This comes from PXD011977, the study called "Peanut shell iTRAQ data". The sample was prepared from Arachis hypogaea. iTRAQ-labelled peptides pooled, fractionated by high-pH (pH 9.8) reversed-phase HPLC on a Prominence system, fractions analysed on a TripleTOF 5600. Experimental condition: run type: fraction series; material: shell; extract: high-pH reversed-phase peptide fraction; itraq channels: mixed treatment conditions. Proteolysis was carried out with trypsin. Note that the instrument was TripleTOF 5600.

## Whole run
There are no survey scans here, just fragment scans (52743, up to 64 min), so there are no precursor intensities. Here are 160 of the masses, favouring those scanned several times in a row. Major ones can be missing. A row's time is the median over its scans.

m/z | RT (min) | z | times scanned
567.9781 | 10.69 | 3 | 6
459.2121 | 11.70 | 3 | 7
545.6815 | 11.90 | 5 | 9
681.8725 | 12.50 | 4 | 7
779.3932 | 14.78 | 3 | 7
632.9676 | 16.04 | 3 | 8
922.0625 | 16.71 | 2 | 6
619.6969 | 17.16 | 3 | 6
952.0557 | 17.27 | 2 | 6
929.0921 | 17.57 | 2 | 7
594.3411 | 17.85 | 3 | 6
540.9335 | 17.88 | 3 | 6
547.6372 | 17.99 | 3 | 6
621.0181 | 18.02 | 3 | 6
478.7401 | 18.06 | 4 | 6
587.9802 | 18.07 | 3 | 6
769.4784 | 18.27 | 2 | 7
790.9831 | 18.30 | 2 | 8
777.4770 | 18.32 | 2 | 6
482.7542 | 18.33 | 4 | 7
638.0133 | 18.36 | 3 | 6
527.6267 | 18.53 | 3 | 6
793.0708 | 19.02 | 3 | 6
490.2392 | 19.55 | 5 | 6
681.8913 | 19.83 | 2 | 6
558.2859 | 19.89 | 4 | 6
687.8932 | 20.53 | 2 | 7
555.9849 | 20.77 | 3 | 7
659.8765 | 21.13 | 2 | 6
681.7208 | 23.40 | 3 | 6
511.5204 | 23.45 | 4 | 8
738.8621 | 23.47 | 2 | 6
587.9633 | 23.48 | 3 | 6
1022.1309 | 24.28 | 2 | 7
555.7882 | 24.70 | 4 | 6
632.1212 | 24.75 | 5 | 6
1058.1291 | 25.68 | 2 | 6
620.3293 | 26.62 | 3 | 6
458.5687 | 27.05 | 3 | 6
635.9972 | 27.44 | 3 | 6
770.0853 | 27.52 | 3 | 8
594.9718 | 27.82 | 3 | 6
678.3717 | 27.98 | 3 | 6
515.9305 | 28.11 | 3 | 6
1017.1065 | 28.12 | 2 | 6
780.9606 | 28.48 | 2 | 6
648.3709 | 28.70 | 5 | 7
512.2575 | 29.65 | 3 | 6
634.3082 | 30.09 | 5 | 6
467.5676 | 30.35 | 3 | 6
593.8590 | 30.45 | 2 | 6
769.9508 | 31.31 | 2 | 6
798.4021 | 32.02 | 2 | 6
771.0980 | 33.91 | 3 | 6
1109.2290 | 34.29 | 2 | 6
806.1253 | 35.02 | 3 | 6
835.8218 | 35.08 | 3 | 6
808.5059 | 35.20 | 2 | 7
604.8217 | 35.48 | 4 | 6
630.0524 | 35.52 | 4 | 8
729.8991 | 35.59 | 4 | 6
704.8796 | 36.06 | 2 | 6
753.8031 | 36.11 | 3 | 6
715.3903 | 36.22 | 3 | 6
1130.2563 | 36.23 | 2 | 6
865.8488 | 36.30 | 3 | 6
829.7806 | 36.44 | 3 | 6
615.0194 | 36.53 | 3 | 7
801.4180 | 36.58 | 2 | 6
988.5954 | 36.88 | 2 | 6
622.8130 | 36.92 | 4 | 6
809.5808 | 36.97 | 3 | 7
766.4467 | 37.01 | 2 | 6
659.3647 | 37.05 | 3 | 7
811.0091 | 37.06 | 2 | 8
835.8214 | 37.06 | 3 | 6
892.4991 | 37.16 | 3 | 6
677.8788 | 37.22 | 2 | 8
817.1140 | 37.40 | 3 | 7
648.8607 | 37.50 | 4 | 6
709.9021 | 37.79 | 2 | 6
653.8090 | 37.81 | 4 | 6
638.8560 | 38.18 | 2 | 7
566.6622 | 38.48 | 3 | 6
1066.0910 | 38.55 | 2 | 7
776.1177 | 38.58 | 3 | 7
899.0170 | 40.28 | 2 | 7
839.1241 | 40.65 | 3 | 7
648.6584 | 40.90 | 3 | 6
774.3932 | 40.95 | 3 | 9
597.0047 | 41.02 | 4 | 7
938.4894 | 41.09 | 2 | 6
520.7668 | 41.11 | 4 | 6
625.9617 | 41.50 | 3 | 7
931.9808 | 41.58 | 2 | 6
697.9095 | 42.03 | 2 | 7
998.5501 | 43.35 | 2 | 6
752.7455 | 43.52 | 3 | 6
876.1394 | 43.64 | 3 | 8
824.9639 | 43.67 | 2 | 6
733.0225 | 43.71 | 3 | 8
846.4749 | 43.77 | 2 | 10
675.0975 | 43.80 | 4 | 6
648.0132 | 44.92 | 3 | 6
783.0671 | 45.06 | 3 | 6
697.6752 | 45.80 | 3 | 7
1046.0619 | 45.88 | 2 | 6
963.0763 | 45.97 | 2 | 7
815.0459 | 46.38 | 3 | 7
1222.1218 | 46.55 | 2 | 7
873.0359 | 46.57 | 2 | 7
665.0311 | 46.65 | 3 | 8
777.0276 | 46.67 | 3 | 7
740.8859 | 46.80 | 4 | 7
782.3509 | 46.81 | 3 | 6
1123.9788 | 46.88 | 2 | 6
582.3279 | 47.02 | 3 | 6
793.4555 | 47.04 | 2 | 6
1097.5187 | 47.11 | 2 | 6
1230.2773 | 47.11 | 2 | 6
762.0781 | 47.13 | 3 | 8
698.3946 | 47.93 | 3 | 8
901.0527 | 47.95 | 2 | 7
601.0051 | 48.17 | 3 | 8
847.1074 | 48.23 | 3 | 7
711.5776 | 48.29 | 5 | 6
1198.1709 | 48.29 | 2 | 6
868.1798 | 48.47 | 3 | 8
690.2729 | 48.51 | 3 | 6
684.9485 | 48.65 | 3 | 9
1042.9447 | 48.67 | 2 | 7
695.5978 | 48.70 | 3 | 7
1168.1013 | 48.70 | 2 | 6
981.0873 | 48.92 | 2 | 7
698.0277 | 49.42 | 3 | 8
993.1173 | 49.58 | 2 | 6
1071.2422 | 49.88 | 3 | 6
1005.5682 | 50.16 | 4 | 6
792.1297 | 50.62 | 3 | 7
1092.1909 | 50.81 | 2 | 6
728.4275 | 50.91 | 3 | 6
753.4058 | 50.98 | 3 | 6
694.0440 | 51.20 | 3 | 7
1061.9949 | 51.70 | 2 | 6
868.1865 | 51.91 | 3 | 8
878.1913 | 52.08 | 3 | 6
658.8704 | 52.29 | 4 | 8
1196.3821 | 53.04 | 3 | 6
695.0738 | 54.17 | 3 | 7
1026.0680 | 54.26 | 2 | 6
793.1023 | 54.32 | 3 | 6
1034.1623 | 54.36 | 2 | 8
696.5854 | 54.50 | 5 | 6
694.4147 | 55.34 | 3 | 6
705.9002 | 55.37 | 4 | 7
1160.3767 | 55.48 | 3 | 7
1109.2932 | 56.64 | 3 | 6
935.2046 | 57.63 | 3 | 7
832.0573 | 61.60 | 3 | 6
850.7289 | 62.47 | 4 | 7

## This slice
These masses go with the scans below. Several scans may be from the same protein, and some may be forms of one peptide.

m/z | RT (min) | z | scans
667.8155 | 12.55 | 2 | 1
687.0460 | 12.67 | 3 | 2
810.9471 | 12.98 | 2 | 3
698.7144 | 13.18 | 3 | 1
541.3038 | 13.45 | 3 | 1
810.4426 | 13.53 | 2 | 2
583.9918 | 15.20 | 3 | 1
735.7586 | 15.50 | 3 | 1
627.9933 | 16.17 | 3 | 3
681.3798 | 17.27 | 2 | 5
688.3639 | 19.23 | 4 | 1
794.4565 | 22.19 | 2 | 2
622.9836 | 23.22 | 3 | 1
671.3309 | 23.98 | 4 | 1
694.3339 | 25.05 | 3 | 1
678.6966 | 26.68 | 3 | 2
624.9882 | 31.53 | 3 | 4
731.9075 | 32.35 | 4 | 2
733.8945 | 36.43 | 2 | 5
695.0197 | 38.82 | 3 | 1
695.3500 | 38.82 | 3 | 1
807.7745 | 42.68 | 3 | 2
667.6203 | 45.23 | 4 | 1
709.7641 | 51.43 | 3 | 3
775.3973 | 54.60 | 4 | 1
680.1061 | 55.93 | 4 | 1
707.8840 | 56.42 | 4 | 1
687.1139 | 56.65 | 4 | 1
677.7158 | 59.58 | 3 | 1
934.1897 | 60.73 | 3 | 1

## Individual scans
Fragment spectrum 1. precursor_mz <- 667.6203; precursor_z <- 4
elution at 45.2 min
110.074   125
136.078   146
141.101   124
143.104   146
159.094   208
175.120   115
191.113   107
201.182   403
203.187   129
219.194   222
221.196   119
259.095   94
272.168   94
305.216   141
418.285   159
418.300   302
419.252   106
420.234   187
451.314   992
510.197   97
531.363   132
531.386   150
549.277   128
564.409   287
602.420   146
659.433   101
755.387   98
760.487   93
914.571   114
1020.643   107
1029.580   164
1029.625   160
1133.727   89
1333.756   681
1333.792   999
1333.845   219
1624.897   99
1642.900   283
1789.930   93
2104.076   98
Ranked matches:
1. [iTRAQ8plex]-LIAGTIFLHEQDFNEALK[iTRAQ8plex] (confidence 99%)
Matched peaks:
ion	m/z
imm. H	110.074
whole tag	305.216
b1	418.300
y1	451.314
internal-HEQD	510.197
b2	531.386
y2	564.409
b3	602.420
b4	659.433
b5	760.487
b7	1020.643
b8	1133.727
b12-18	1624.897
b12	1642.900
b16	2104.076

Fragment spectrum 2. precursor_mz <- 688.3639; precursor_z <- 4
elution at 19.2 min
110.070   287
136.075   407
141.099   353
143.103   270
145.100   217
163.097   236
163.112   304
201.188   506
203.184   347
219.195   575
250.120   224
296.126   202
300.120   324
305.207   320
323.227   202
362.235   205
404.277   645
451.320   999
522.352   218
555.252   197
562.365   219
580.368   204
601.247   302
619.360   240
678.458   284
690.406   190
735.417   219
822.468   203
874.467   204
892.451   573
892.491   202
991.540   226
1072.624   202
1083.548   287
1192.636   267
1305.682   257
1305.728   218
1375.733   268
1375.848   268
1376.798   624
Ranked matches:
1. [iTRAQ8plex]-VSQASDVNNLPAPTDSGDVQK[iTRAQ8plex] (confidence 90%)
Matched peaks:
ion	m/z
b1	404.277
y1	451.320
b3	619.360
y3	678.458
b4	690.406
b6-18	874.467
b6	892.451
b7	991.540

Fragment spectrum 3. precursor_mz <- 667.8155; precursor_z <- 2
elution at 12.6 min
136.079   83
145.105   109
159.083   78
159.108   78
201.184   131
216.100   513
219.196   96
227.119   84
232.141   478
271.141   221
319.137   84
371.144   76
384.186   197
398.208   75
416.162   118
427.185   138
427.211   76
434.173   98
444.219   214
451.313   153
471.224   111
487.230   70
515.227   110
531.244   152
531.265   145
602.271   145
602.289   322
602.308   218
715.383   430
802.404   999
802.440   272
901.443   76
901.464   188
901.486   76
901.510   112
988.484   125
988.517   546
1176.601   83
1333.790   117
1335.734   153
Ranked matches:
1. TGGMSVSLASPDGR (confidence 99%)
Matched peaks:
ion	m/z
b3	216.100
y2	232.141
b5-18	416.162
y4-17	427.185
b5	434.173
y4	444.219
b6-18	515.227
y5	531.244
b7-18	602.271
y6	602.289
y7	715.383
y8	802.404
y9	901.464
b11	988.484
y10	988.517

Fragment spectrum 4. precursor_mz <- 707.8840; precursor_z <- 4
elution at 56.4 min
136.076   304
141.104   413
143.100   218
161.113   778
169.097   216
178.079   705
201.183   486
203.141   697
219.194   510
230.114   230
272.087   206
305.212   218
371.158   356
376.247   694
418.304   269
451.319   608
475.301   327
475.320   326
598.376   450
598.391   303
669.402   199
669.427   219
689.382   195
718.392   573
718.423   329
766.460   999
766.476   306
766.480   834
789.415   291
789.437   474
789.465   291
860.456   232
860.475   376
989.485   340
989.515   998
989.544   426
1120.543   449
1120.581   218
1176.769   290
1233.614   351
Ranked matches:
1. [iTRAQ8plex]-AVGGEAAEMITQVSDSVIPAFK[iTRAQ8plex] (confidence 99%)
Matched peaks:
ion	m/z
whole tag	305.212
b1	376.247
y1	451.319
b2	475.320
y2	598.391
y3	669.427
b5	718.392
y4	766.476
b6	789.437
b7	860.475
b8	989.515
b9	1120.543
y18^2	1120.581

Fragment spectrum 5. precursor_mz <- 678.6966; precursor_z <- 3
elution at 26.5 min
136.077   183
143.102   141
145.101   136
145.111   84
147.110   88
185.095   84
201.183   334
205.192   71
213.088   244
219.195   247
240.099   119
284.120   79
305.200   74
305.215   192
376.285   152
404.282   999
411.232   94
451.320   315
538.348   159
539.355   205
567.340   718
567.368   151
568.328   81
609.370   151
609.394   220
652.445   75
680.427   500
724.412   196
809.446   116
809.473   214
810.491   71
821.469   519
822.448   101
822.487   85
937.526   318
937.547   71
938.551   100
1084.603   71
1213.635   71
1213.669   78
Ranked matches:
1. [iTRAQ8plex]-VYIEQFEPDASK[iTRAQ8plex] (confidence 99%)
Matched peaks:
ion	m/z
imm. Y	136.077
internal-PD	213.088
y3^2	305.200
whole tag	305.215
a1	376.285
b1	404.282
y5^2	411.232
y1	451.320
y2	538.348
a2	539.355
b2	567.340
y3	609.394
a3	652.445
b3	680.427
y4	724.412
b4	809.473
y5	821.469
b5	937.526
b6	1084.603
b7	1213.635

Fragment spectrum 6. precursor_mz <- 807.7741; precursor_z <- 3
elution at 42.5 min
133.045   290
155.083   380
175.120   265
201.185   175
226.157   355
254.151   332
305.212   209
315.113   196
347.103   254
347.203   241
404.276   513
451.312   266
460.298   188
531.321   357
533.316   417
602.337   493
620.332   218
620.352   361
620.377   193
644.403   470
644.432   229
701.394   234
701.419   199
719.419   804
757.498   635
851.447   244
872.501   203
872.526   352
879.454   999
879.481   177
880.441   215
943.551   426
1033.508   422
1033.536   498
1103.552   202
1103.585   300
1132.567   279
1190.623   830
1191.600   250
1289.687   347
Ranked matches:
1. [iTRAQ8plex]-VESVC[Carbamidomethyl]PGVVSC[Carbamidomethyl]ADILAITAR (confidence 99%)
Matched peaks:
ion	m/z
internal-PG	155.083
y1	175.120
internal-PGV	254.151
whole tag	305.212
internal-C[Carbamidomethyl]PG	315.113
internal-C[Carbamidomethyl]AD	347.103
y3	347.203
b1	404.276
y5	531.321
b2	533.316
b3-18	602.337
b3	620.352
y6	644.403
b4-18	701.419
b4	719.419
y7	757.498
y8	872.526
b5	879.454
y9	943.551
b7	1033.536
y10	1103.585
y11	1190.623
y12	1289.687

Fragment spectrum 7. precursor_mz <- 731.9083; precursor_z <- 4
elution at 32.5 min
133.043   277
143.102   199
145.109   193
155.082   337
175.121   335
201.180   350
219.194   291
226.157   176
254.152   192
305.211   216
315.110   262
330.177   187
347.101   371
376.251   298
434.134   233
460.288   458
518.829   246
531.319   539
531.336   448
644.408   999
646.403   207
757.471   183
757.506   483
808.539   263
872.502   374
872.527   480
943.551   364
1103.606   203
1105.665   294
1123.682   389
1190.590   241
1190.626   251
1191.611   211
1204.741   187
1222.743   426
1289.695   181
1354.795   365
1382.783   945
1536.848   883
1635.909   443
Against scan 6, the neutral mass is about 503.30 Da heavier. The peaks in common include that scan's y5, y6, y7, y8, y9, y10, y11 and y12. Moved by the same mass: scan 6's b4 to 1222.743 (b6 here), b5 to 1382.783 (b7 here), b7 to 1536.848 (b9 here).
Ranked matches:
1. [iTRAQ8plex]-AK[iTRAQ8plex]VESVC[Carbamidomethyl]PGVVSC[Carbamidomethyl]ADILAITAR (confidence 99%)
Matched peaks:
ion	m/z
imm. C(cam)	133.043
internal-PG	155.082
y1	175.121
whole tag	305.211
internal-C[Carbamidomethyl]PG	315.110
y3-17	330.177
internal-C[Carbamidomethyl]AD	347.101
b1	376.251
internal-SC[Carbamidomethyl]AD	434.134
y4	460.288
b4^2	518.829
y5	531.319
y6	644.408
y7	757.506
b2	808.539
y8	872.527
y9	943.551
y10	1103.606
b5-18	1105.665
b5	1123.682
y11	1190.626
b6-18	1204.741
b6	1222.743
y12	1289.695
a7	1354.795
b7	1382.783
b9	1536.848
b10	1635.909

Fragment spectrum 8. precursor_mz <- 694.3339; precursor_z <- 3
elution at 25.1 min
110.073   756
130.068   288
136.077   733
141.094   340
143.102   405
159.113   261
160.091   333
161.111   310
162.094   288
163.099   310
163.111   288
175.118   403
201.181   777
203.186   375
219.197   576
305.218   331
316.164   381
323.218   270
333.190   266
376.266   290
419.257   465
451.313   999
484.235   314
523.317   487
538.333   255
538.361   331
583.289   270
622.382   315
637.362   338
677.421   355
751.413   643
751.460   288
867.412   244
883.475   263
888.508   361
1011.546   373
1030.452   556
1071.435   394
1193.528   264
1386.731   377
Ranked matches:
1. [iTRAQ8plex]-AFVEHYYTTFDNNR (confidence 90%)
Matched peaks:
ion	m/z
imm. H	110.073
imm. Y	136.077
y1	175.118
b2	523.317
b3	622.382
y8	1030.452
y9	1193.528

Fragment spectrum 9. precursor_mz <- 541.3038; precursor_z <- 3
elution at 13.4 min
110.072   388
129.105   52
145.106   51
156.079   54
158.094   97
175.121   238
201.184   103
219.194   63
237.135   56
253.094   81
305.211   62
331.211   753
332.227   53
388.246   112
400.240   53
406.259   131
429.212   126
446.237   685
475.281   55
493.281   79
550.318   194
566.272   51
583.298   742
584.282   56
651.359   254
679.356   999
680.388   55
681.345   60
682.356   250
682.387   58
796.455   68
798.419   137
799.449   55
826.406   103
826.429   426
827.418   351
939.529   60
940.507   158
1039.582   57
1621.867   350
Ranked matches:
1. [iTRAQ8plex]-TSGEFLVHN[Deamidated]GVR via the M+1 peak (confidence 90%)
Matched peaks:
ion	m/z
imm. H	110.072
y1-17	158.094
y1	175.121
internal-VH	237.135
internal-HN[Deamidated]	253.094
whole tag	305.211
y3	331.211
b1	406.259
y4-17	429.212
y4	446.237
b2-18	475.281
b3	550.318
y5-17	566.272
y5	583.298
b4	679.356
y6	682.356
b5	826.429

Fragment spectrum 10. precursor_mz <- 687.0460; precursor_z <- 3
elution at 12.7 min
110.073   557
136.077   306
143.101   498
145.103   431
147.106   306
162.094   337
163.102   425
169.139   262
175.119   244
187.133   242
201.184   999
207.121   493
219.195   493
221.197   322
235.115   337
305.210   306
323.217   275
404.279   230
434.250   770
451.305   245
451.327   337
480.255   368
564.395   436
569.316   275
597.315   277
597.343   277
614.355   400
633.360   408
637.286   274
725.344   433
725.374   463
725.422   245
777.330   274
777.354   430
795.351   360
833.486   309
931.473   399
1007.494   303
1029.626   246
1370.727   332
Ranked matches:
1. [iTRAQ8plex]-EYQPHAPVGPDLK[iTRAQ8plex] (confidence 99%)
Matched peaks:
ion	m/z
imm. H	110.073
imm. Y	136.077
whole tag	305.210
b1	434.250
b5^2	480.255
y2	564.395
a2	569.316
b2	597.315
b3	725.374
y5	833.486
y7	1029.626

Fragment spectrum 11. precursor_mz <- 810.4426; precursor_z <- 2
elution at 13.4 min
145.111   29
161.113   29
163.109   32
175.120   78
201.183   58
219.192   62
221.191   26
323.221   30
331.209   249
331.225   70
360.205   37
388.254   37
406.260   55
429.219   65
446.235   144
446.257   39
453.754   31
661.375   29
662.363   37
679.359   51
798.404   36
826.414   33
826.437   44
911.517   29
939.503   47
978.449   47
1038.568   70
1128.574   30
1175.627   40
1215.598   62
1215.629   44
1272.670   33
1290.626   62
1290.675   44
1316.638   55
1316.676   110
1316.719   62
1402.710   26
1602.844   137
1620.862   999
Ranked matches:
1. [iTRAQ8plex]-TSGEFLVHNGVR (confidence 99%)
Matched peaks:
ion	m/z
y1	175.120
y3	331.209
b1	406.260
b4	679.359
b5	826.414
a6	911.517
b6	939.503
b7	1038.568
b8	1175.627
b9-17	1272.670

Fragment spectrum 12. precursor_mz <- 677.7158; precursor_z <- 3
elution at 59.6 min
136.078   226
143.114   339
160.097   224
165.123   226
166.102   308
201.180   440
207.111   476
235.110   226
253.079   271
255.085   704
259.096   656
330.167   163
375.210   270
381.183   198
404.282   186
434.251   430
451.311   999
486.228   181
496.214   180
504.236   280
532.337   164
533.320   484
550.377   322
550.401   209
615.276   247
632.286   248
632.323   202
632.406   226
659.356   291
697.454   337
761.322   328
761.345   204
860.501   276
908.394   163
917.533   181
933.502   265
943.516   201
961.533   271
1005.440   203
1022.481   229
Ranked matches:
1. [iTRAQ8plex]-EVVLDTLMEFVK[iTRAQ8plex] (confidence 99%)
Matched peaks:
ion	m/z
b1	434.251
y1	451.311
b2	533.320
y2	550.377
y3	697.454
b5	860.501
b6-18	943.516
b6	961.533

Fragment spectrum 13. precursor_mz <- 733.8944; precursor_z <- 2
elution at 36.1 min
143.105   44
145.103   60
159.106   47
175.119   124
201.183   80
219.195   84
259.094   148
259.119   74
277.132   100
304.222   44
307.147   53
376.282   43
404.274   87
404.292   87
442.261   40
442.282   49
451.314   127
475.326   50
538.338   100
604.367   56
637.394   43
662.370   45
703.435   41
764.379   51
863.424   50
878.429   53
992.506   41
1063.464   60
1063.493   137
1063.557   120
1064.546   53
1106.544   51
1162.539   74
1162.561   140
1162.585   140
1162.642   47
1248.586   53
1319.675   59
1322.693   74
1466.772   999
Ranked matches:
1. [iTRAQ8plex]-VAEVMETIDR (confidence 99%)
Matched peaks:
ion	m/z
y1	175.119
a1	376.282
b1	404.274
b2	475.326
b3	604.367
b4	703.435
y7	863.424
y9	1063.493
b7	1064.546
precursor	1466.772

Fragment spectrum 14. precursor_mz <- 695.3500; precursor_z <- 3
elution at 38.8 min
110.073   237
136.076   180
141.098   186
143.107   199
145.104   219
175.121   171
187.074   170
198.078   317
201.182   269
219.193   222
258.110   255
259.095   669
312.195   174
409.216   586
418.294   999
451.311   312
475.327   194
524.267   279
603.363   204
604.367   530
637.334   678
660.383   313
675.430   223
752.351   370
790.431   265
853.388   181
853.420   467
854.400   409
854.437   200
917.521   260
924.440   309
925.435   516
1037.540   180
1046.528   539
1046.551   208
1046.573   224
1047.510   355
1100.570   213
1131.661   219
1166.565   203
Ranked matches:
1. [iTRAQ8plex]-LGQ[Deamidated]GEQELATDLDFSR (confidence 98%)
Matched peaks:
ion	m/z
y1	175.121
internal-GQ[Deamidated]	187.074
internal-EQ	258.110
y3	409.216
b1	418.294
b2	475.327
b3	604.367
y5	637.334
y6	752.351
b5	790.431
y7	853.420
y8	924.440
y9	1037.540
b7	1047.510
y10	1166.565

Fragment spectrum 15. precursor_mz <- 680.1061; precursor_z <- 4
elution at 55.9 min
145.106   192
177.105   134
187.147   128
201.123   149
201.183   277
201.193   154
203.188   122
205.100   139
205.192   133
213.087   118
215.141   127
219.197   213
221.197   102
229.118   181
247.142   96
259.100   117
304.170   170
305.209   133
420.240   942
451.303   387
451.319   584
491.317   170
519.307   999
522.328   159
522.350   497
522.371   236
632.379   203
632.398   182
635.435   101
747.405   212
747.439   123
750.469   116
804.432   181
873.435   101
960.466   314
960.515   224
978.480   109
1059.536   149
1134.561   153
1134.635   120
Ranked matches:
1. [iTRAQ8plex]-DVLDGSSVGFVETLENDLAK[iTRAQ8plex] via the M+1 peak (confidence 45%)
2. [iTRAQ8plex]-DVLDGSSVGFVETLEN[Deamidated]DLAK[iTRAQ8plex] (confidence 35%)
3. something else (confidence 20%)
Matched peaks (top candidate):
ion	m/z
internal-LD-28	201.123
internal-LD	229.118
internal-FV	247.142
b1	420.240
y1	451.319
a2	491.317
b2	519.307
y2	522.350
b3	632.398
y3	635.435
b4	747.405
y4	750.469
b5	804.432

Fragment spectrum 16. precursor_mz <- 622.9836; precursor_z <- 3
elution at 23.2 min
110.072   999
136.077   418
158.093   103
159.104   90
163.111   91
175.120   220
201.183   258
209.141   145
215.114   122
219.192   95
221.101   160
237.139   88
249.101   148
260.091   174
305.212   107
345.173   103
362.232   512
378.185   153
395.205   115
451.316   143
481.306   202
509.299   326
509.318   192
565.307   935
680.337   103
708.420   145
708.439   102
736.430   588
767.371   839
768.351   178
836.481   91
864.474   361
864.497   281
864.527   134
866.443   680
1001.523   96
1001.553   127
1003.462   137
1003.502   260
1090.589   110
Ranked matches:
1. [iTRAQ8plex]-GFNLQHVSDGLYGR (confidence 99%)
Matched peaks:
ion	m/z
imm. H	110.072
imm. Y	136.077
y1-17	158.093
y1	175.120
y2-17	215.114
internal-SDG	260.091
whole tag	305.212
b1	362.232
y3	395.205
a2	481.306
b2	509.299
y5	565.307
y6	680.337
a4	708.439
b4	736.430
y7	767.371
b5	864.497
y8	866.443
b6	1001.553
y9	1003.502

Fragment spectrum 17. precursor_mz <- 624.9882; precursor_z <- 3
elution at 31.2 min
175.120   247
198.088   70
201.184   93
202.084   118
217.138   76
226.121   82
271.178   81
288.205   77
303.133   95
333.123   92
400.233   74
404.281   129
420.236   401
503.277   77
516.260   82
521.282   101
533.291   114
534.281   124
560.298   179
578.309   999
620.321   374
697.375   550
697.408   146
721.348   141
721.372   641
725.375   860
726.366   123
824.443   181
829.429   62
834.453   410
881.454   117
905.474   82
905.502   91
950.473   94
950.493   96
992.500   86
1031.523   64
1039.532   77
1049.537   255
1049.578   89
Ranked matches:
1. [iTRAQ8plex]-DTGFVGSALTSNMIR (confidence 99%)
Matched peaks:
ion	m/z
y1	175.120
y2-17	271.178
y2	288.205
internal-SNM	333.123
b1	420.236
b2-18	503.277
y4-17	516.260
b2	521.282
y4	533.291
b3-18	560.298
b3	578.309
y5	620.321
y6	721.372
b4	725.375
b5	824.443
y7	834.453
b6	881.454
y8	905.474
b7-18	950.493
y9	992.500
y10-18	1031.523
b8	1039.532
y10	1049.537

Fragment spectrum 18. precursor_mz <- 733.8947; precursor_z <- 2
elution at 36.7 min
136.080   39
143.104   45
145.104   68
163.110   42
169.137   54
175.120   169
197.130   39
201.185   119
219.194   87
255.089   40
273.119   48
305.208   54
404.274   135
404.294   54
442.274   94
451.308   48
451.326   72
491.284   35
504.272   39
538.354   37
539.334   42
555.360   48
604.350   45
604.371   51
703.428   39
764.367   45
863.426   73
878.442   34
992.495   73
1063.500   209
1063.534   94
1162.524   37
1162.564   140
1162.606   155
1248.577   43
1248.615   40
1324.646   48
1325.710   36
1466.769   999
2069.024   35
The same precursor as scan 13. Recurring here: scan 13's b1, b3, b4, y1, y7 and y9.
Ranked matches:
1. [iTRAQ8plex]-VAEVMETIDR (confidence 99%)
Matched peaks:
ion	m/z
y1	175.120
y2-17	273.119
b1	404.274
y4	504.272
b3	604.371
b4	703.428
y6	764.367
y7	863.426
y9	1063.500
precursor	1466.769

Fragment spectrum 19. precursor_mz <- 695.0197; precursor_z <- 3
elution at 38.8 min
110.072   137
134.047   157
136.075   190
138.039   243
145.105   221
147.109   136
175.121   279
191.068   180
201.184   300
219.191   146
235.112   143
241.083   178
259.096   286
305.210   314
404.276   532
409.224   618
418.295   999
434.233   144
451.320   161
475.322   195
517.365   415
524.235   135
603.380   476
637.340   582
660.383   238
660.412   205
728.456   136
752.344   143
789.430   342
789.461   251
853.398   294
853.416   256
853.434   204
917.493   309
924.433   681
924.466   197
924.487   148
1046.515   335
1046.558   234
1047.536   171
Relative to scan 14, this peptide measures about 0.99 Da lighter. The peaks in common include scan 14's b1, b2, y1, y3, y5, y6 and y8. Moved by the same mass: that scan's b3 to 603.380, b5 to 789.430.
Ranked matches:
1. [iTRAQ8plex]-LGQGEQELATDLDFSR (confidence 99%)
Matched peaks:
ion	m/z
y1	175.121
whole tag	305.210
y3	409.224
b1	418.295
b2	475.322
b3	603.380
y5	637.340
y6	752.344
b5	789.430
y7	853.398
b6	917.493
y8	924.433
b7	1046.558

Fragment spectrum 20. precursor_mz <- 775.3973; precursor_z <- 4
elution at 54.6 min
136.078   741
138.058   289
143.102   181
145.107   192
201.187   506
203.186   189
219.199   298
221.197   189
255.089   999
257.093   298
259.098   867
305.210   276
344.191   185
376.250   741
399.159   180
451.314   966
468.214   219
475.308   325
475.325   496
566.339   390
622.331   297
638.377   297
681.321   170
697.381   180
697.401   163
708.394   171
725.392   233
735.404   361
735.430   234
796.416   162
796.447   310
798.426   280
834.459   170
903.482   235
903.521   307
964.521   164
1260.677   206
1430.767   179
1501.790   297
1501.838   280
Ranked matches:
1. [iTRAQ8plex]-AVYSAFDGTSYLFSSDITATMDK[iTRAQ8plex] (confidence 90%)
Matched peaks:
ion	m/z
whole tag	305.210
b1	376.250
y1	451.314
b2	475.308
y2	566.339
b3	638.377
y3	697.381
b5	796.447
y4	798.426

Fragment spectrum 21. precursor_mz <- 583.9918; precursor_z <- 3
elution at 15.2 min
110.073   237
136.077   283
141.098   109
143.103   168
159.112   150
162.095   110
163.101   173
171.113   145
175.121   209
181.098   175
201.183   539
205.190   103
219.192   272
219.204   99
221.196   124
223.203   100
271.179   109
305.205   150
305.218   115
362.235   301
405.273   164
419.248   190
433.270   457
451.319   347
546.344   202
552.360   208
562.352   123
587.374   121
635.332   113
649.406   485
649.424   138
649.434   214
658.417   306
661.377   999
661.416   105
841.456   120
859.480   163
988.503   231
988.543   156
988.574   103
Ranked matches:
1. [iTRAQ8plex]-NEEGGNSVATVVLR via the M+1 peak (confidence 35%)
2. [iTRAQ8plex]-QVVSRESERAER (confidence 15%)
3. something else (confidence 50%)
Matched peaks (top candidate):
ion	m/z
y1	175.121
y2-17	271.179
b1	419.248
y6	658.417

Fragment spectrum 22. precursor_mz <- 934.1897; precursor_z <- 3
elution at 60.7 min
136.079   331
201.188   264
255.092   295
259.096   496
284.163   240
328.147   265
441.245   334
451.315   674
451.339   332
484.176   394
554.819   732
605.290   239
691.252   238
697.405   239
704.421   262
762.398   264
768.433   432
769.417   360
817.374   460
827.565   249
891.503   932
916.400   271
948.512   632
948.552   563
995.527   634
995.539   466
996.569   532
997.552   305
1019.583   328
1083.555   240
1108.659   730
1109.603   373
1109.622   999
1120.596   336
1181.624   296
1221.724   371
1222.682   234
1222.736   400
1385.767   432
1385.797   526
Ranked matches:
1. [iTRAQ8plex]-TGFSAINLIYFFTAGPDEVK[iTRAQ8plex] via the M+2 peak (confidence 80%)
2. [iTRAQ8plex]-TGFSAIN[Deamidated]LIYFFTAGPDEVK[iTRAQ8plex] via the M+1 peak (confidence 5%)
3. something else (confidence 15%)
Matched peaks (top candidate):
ion	m/z
y1	451.315
b5	768.433
y5	891.503
y6	948.512
b7	995.539
y7	1019.583
y8	1120.596
b9	1221.724
b9 iso1	1222.736

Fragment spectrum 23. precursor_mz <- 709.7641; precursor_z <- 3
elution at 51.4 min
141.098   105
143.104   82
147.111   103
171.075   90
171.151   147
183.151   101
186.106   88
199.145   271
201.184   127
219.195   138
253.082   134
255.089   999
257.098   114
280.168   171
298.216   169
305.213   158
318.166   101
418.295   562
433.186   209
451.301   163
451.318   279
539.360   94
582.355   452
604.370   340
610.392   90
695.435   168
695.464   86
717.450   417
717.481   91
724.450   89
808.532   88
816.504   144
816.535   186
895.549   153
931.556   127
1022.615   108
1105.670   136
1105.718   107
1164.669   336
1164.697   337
Ranked matches:
1. VVVLGAAGGIGQPLSLLMK[iTRAQ8plex] (confidence 99%)
Matched peaks:
ion	m/z
a2	171.151
b2	199.145
b3	298.216
whole tag	305.213
y1	451.318
b6	539.360
y2	582.355
b7	610.392
y3	695.435
y4	808.532
y5	895.549
b12	1022.615

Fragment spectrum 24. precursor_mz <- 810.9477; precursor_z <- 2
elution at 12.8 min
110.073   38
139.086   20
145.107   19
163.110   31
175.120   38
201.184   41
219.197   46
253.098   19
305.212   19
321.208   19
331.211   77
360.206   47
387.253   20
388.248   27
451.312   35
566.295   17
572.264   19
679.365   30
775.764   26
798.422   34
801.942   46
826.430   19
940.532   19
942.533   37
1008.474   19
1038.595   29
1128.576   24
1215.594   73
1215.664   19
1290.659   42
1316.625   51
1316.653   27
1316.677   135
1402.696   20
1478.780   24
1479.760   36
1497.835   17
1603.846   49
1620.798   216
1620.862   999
Against scan 11, the neutral mass is about 1.01 Da heavier. The peaks in common include that scan's b4, b5, y1 and y3.
Ranked matches:
1. [iTRAQ8plex]-TSGEFLVHN[Deamidated]GVR (confidence 80%)
2. something else (confidence 20%)
Matched peaks:
ion	m/z
imm. H	110.073
y1	175.120
whole tag	305.212
y3	331.211
b4	679.365
precursor-18^2	801.942
b5	826.430
y8	942.533
b7	1038.595
y10	1128.576
y11	1215.594
b9	1290.659

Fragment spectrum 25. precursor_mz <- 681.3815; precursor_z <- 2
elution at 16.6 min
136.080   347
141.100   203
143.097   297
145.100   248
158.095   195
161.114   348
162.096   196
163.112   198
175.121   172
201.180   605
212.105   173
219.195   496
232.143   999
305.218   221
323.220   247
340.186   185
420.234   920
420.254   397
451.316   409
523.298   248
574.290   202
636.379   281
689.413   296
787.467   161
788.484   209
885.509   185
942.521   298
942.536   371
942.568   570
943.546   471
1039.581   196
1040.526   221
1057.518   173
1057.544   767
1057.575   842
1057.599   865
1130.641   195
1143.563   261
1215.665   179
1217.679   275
Ranked matches:
1. [iTRAQ8plex]-N[Deamidated]GVLVLGGDGR (confidence 99%)
Matched peaks:
ion	m/z
y1-17	158.095
y1	175.121
y2	232.143
b1	420.234
y6	574.290
b4	689.413
b5	788.484
y9	885.509
y10	942.536
b9	1130.641

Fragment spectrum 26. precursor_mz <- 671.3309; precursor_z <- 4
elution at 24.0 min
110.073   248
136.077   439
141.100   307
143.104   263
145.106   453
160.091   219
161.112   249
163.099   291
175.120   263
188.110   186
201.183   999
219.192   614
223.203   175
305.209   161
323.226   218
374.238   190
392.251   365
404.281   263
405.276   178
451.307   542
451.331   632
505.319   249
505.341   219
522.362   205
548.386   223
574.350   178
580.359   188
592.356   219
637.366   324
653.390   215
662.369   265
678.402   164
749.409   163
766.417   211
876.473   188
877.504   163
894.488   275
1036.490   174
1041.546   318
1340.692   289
Ranked matches:
1. [iTRAQ8plex]-SISSSQFFGDQNSAADVDAK[iTRAQ8plex] (confidence 90%)
Matched peaks:
ion	m/z
whole tag	305.209
b1	392.251
y1	451.307
b2	505.319
y2	522.362
b3-18	574.350
b3	592.356
y3	637.366
b5	766.417
b6-18	876.473
b6	894.488
b7	1041.546

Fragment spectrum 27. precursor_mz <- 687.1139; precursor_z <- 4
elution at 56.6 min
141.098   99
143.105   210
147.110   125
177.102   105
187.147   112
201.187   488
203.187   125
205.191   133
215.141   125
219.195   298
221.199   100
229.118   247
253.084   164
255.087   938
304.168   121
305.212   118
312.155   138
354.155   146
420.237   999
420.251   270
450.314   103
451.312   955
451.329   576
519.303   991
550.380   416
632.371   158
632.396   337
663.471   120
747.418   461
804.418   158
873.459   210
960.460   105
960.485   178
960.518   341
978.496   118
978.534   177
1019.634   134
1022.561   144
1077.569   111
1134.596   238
Ranked matches:
1. [iTRAQ8plex]-DVLDGSSVGFVETLEN[Deamidated]DLVK[iTRAQ8plex] (confidence 85%)
2. [iTRAQ8plex]-DVLDGSSVGFVETLENDLVK[iTRAQ8plex] via the M+1 peak (confidence 5%)
Matched peaks (top candidate):
ion	m/z
internal-LD	229.118
whole tag	305.212
b1	420.237
y1	451.312
b2	519.303
y2	550.380
b3	632.396
y3	663.471
b4	747.418
b6-18	873.459
b7-18	960.485
b7	978.496
y6	1022.561
b8	1077.569
b9	1134.596

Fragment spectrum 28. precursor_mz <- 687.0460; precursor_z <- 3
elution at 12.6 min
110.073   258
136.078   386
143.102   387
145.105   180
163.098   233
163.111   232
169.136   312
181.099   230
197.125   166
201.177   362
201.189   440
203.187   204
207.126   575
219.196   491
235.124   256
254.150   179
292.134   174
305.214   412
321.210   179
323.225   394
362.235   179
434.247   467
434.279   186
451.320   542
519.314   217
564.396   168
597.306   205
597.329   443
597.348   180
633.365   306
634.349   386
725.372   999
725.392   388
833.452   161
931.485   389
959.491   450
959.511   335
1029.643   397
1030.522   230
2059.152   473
The same precursor as scan 10 and at about the same time. Shared peaks include that scan's b1, b2, b3, y2 and y7.
Ranked matches:
1. [iTRAQ8plex]-EYQPHAPVGPDLK[iTRAQ8plex] (confidence 99%)
Matched peaks:
ion	m/z
imm. H	110.073
imm. Y	136.078
internal-PVG	254.150
whole tag	305.214
b1	434.247
y1	451.320
y2	564.396
b2	597.329
b3	725.372
b5	959.491
y7	1029.643
b6	1030.522
precursor	2059.152

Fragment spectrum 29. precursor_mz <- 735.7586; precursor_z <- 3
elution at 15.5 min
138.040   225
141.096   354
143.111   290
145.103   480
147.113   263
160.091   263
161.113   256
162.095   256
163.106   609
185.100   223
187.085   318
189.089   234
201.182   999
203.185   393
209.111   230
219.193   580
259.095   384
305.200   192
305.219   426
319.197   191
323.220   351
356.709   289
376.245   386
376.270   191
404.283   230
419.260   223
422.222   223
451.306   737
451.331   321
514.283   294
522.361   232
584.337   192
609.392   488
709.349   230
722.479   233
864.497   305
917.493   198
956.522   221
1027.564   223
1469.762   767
Ranked matches:
1. [iTRAQ8plex]-AHAQMLAQQSLISAK[iTRAQ8plex] (confidence 99%)
Matched peaks:
ion	m/z
y3^2	305.200
b4^2	356.709
b1	376.245
b5^2	422.222
b7^2	514.283
y2	522.361
b3	584.337
y3	609.392
y4	722.479
b6	956.522
b7	1027.564

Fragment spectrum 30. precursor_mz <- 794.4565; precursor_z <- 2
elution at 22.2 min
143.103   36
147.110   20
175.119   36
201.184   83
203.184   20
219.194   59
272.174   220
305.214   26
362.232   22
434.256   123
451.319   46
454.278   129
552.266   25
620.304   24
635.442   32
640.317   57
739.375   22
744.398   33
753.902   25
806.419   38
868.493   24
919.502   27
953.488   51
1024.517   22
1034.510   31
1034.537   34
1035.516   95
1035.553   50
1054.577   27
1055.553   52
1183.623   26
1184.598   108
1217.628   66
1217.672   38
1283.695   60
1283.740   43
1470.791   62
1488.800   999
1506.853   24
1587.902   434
Ranked matches:
1. [iTRAQ8plex]-GYDVVDAIK[iTRAQ8plex] (confidence 90%)
Matched peaks:
ion	m/z
whole tag	305.214
b1	362.232
y1	451.319
y3	635.442
b3	640.317
b6	953.488
b7	1024.517

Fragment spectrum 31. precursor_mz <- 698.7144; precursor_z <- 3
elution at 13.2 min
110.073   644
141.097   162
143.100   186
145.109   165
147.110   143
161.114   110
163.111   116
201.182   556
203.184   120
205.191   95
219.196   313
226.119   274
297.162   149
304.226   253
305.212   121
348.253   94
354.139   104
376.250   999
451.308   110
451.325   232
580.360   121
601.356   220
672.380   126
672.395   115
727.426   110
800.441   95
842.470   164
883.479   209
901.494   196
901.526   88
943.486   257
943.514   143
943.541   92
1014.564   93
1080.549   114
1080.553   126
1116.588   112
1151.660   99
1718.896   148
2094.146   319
Ranked matches:
1. [iTRAQ8plex]-APQAAGTIHTDFEK[iTRAQ8plex] (confidence 99%)
Matched peaks:
ion	m/z
imm. H	110.073
internal-PQ	226.119
whole tag	305.212
a1	348.253
internal-HTD	354.139
b1	376.250
y1	451.325
y2	580.360
b3	601.356
b4	672.395
y3	727.426
b6	800.441
y4	842.470
b7-18	883.479
b7	901.494
y5	943.514
y6	1080.553
b9	1151.660
y13	1718.896
precursor	2094.146

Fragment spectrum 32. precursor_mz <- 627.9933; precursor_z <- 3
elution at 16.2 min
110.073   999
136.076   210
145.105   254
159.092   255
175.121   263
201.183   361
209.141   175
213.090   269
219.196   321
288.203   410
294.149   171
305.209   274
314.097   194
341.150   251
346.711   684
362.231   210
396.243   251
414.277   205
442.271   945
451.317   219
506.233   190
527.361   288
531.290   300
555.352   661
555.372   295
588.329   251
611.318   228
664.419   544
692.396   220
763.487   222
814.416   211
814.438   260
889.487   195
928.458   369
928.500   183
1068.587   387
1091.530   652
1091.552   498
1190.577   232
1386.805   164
Ranked matches:
1. [iTRAQ8plex]-HLHVYNWPGGELR (confidence 99%)
Matched peaks:
ion	m/z
imm. H	110.073
imm. Y	136.076
imm. W	159.092
y1	175.121
y2	288.203
b3^2	346.711
b4^2	396.243
a1	414.277
b1	442.271
a2	527.361
y5	531.290
b2	555.352
y6-17	611.318
a3	664.419
y7	814.416
y8	928.458
b6	1068.587
y9	1091.530
y10	1190.577

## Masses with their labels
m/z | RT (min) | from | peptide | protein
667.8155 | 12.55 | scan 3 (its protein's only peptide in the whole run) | TGGMSVSLASPDGR | AT-hook motif nuclear-localized protein (A0A445E6F4) (rests on one peptide)
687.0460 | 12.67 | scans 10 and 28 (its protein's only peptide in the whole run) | [iTRAQ8plex]-EYQPHAPVGPDLK[iTRAQ8plex] | Isopenicillin N synthase-like Fe(2+) 2OG dioxygenase domain-containing protein (A0A445BZZ1) (rests on one peptide)
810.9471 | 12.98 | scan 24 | [iTRAQ8plex]-TSGEFLVHN[Deamidated]GVR (uncertain) | 2,3-bisphosphoglycerate-independent phosphoglycerate mutase (A0A445DE35), if the peptide is right
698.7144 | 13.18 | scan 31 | [iTRAQ8plex]-APQAAGTIHTDFEK[iTRAQ8plex] | Obg-like ATPase 1 (A0A444ZDX5)
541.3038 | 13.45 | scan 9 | [iTRAQ8plex]-TSGEFLVHN[Deamidated]GVR via the M+1 peak | 2,3-bisphosphoglycerate-independent phosphoglycerate mutase (A0A445DE35)
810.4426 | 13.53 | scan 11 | [iTRAQ8plex]-TSGEFLVHNGVR | 2,3-bisphosphoglycerate-independent phosphoglycerate mutase (A0A445DE35)
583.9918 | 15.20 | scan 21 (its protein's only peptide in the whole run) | [iTRAQ8plex]-NEEGGNSVATVVLR via the M+1 peak (only a guess) | CCT-theta (A0A445B155), if the peptide is right (rests on one peptide)
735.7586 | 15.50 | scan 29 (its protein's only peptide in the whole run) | [iTRAQ8plex]-AHAQMLAQQSLISAK[iTRAQ8plex] | argininosuccinate lyase (A0A445BTQ3) (rests on one peptide)
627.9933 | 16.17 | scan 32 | [iTRAQ8plex]-HLHVYNWPGGELR | Methanethiol oxidase (A0A444ZBQ0)
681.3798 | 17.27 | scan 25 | [iTRAQ8plex]-N[Deamidated]GVLVLGGDGR | phosphoglucomutase (alpha-D-glucose-1,6-bisphosphate-dependent) (A0A6B9VF09)
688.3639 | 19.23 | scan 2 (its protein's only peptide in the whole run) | [iTRAQ8plex]-VSQASDVNNLPAPTDSGDVQK[iTRAQ8plex] | peroxidase (A0A445AR19) (rests on one peptide)
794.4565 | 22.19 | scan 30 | [iTRAQ8plex]-GYDVVDAIK[iTRAQ8plex] | Peroxidase (A0A445C7I5)
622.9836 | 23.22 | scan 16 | [iTRAQ8plex]-GFNLQHVSDGLYGR | Methanethiol oxidase (A0A444ZBQ0)
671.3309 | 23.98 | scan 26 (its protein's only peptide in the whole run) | [iTRAQ8plex]-SISSSQFFGDQNSAADVDAK[iTRAQ8plex] | Arf-GAP domain-containing protein (A0A445EVC7) (rests on one peptide)
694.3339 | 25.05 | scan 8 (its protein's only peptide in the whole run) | [iTRAQ8plex]-AFVEHYYTTFDNNR | histidine kinase (A0A445DLE0) (rests on one peptide)
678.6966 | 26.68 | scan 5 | [iTRAQ8plex]-VYIEQFEPDASK[iTRAQ8plex] | phosphoglucomutase (alpha-D-glucose-1,6-bisphosphate-dependent) (A0A6B9VF09)
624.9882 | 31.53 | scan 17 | [iTRAQ8plex]-DTGFVGSALTSNMIR | Methanethiol oxidase (A0A444ZBQ0)
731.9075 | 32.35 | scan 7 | [iTRAQ8plex]-AK[iTRAQ8plex]VESVC[Carbamidomethyl]PGVVSC[Carbamidomethyl]ADILAITAR | Peroxidase (A0A445C7I5)
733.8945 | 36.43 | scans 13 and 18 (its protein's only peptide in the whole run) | [iTRAQ8plex]-VAEVMETIDR | Protein-L-isoaspartate O-methyltransferase (A0A445AT92) (rests on one peptide)
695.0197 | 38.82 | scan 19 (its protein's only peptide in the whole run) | [iTRAQ8plex]-LGQGEQELATDLDFSR | Intron-binding protein aquarius (A0A445AGU3) (rests on one peptide)
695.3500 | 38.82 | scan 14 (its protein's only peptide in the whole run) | [iTRAQ8plex]-LGQ[Deamidated]GEQELATDLDFSR | Intron-binding protein aquarius (A0A445AGU3) (rests on one peptide)
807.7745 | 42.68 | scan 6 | [iTRAQ8plex]-VESVC[Carbamidomethyl]PGVVSC[Carbamidomethyl]ADILAITAR | Peroxidase (A0A445C7I5)
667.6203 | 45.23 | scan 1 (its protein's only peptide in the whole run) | [iTRAQ8plex]-LIAGTIFLHEQDFNEALK[iTRAQ8plex] | Coatomer subunit epsilon (A0A444WP95) (rests on one peptide)
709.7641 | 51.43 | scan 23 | VVVLGAAGGIGQPLSLLMK[iTRAQ8plex] | Malate dehydrogenase (A0A445DYK2)
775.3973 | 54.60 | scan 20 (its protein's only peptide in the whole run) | [iTRAQ8plex]-AVYSAFDGTSYLFSSDITATMDK[iTRAQ8plex] | UspA domain-containing protein (A0A445BKW2) (rests on one peptide)
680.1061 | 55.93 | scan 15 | [iTRAQ8plex]-DVLDGSSVGFVETLENDLAK[iTRAQ8plex] via the M+1 peak (only a guess) | 2,3-bisphosphoglycerate-independent phosphoglycerate mutase (A0A445DE35), if the peptide is right
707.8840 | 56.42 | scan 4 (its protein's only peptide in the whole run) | [iTRAQ8plex]-AVGGEAAEMITQVSDSVIPAFK[iTRAQ8plex] | DEAD-box ATP-dependent RNA helicase 7 (A0A445D5G6) (rests on one peptide)
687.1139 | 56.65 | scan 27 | [iTRAQ8plex]-DVLDGSSVGFVETLEN[Deamidated]DLVK[iTRAQ8plex] | a variant or close relative of 2,3-bisphosphoglycerate-independent phosphoglycerate mutase (A0A445DE35)
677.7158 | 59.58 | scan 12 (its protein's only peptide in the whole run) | [iTRAQ8plex]-EVVLDTLMEFVK[iTRAQ8plex] | CCAAT-binding factor domain-containing protein (A0A445ASC5) (rests on one peptide)
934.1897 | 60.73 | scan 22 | [iTRAQ8plex]-TGFSAINLIYFFTAGPDEVK[iTRAQ8plex] via the M+2 peak (uncertain) | Obg-like ATPase 1 (A0A444ZDX5)

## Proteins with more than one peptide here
- Scans 5 and 25: 2 peptides of phosphoglucomutase (alpha-D-glucose-1,6-bisphosphate-dependent) (DS421_19g675230, A0A6B9VF09). These scans cover residues 123-133 and 582-593 of its 628 residues.
- Scans 6, 7 and 30: 3 peptides of Peroxidase (Ahy_A07g032674, A0A445C7I5). These scans cover residues 100-130 of its 322 residues.
- Scans 9, 11 and 27: 2 peptides of 2,3-bisphosphoglycerate-independent phosphoglycerate mutase (Ahy_A04g018609, A0A445DE35) or of its close relatives. Scans 15 and 24 may belong here too.
- Scans 16, 17 and 32: 3 peptides of Methanethiol oxidase (Ahy_B04g069106, A0A444ZBQ0). These scans cover residues 219-245 and 288-302 of its 498 residues.
- Scans 22 and 31: 2 peptides of Obg-like ATPase 1 (Ahy_B04g069871, A0A444ZDX5). These scans cover residues 297-316 and 326-339 of its 394 residues.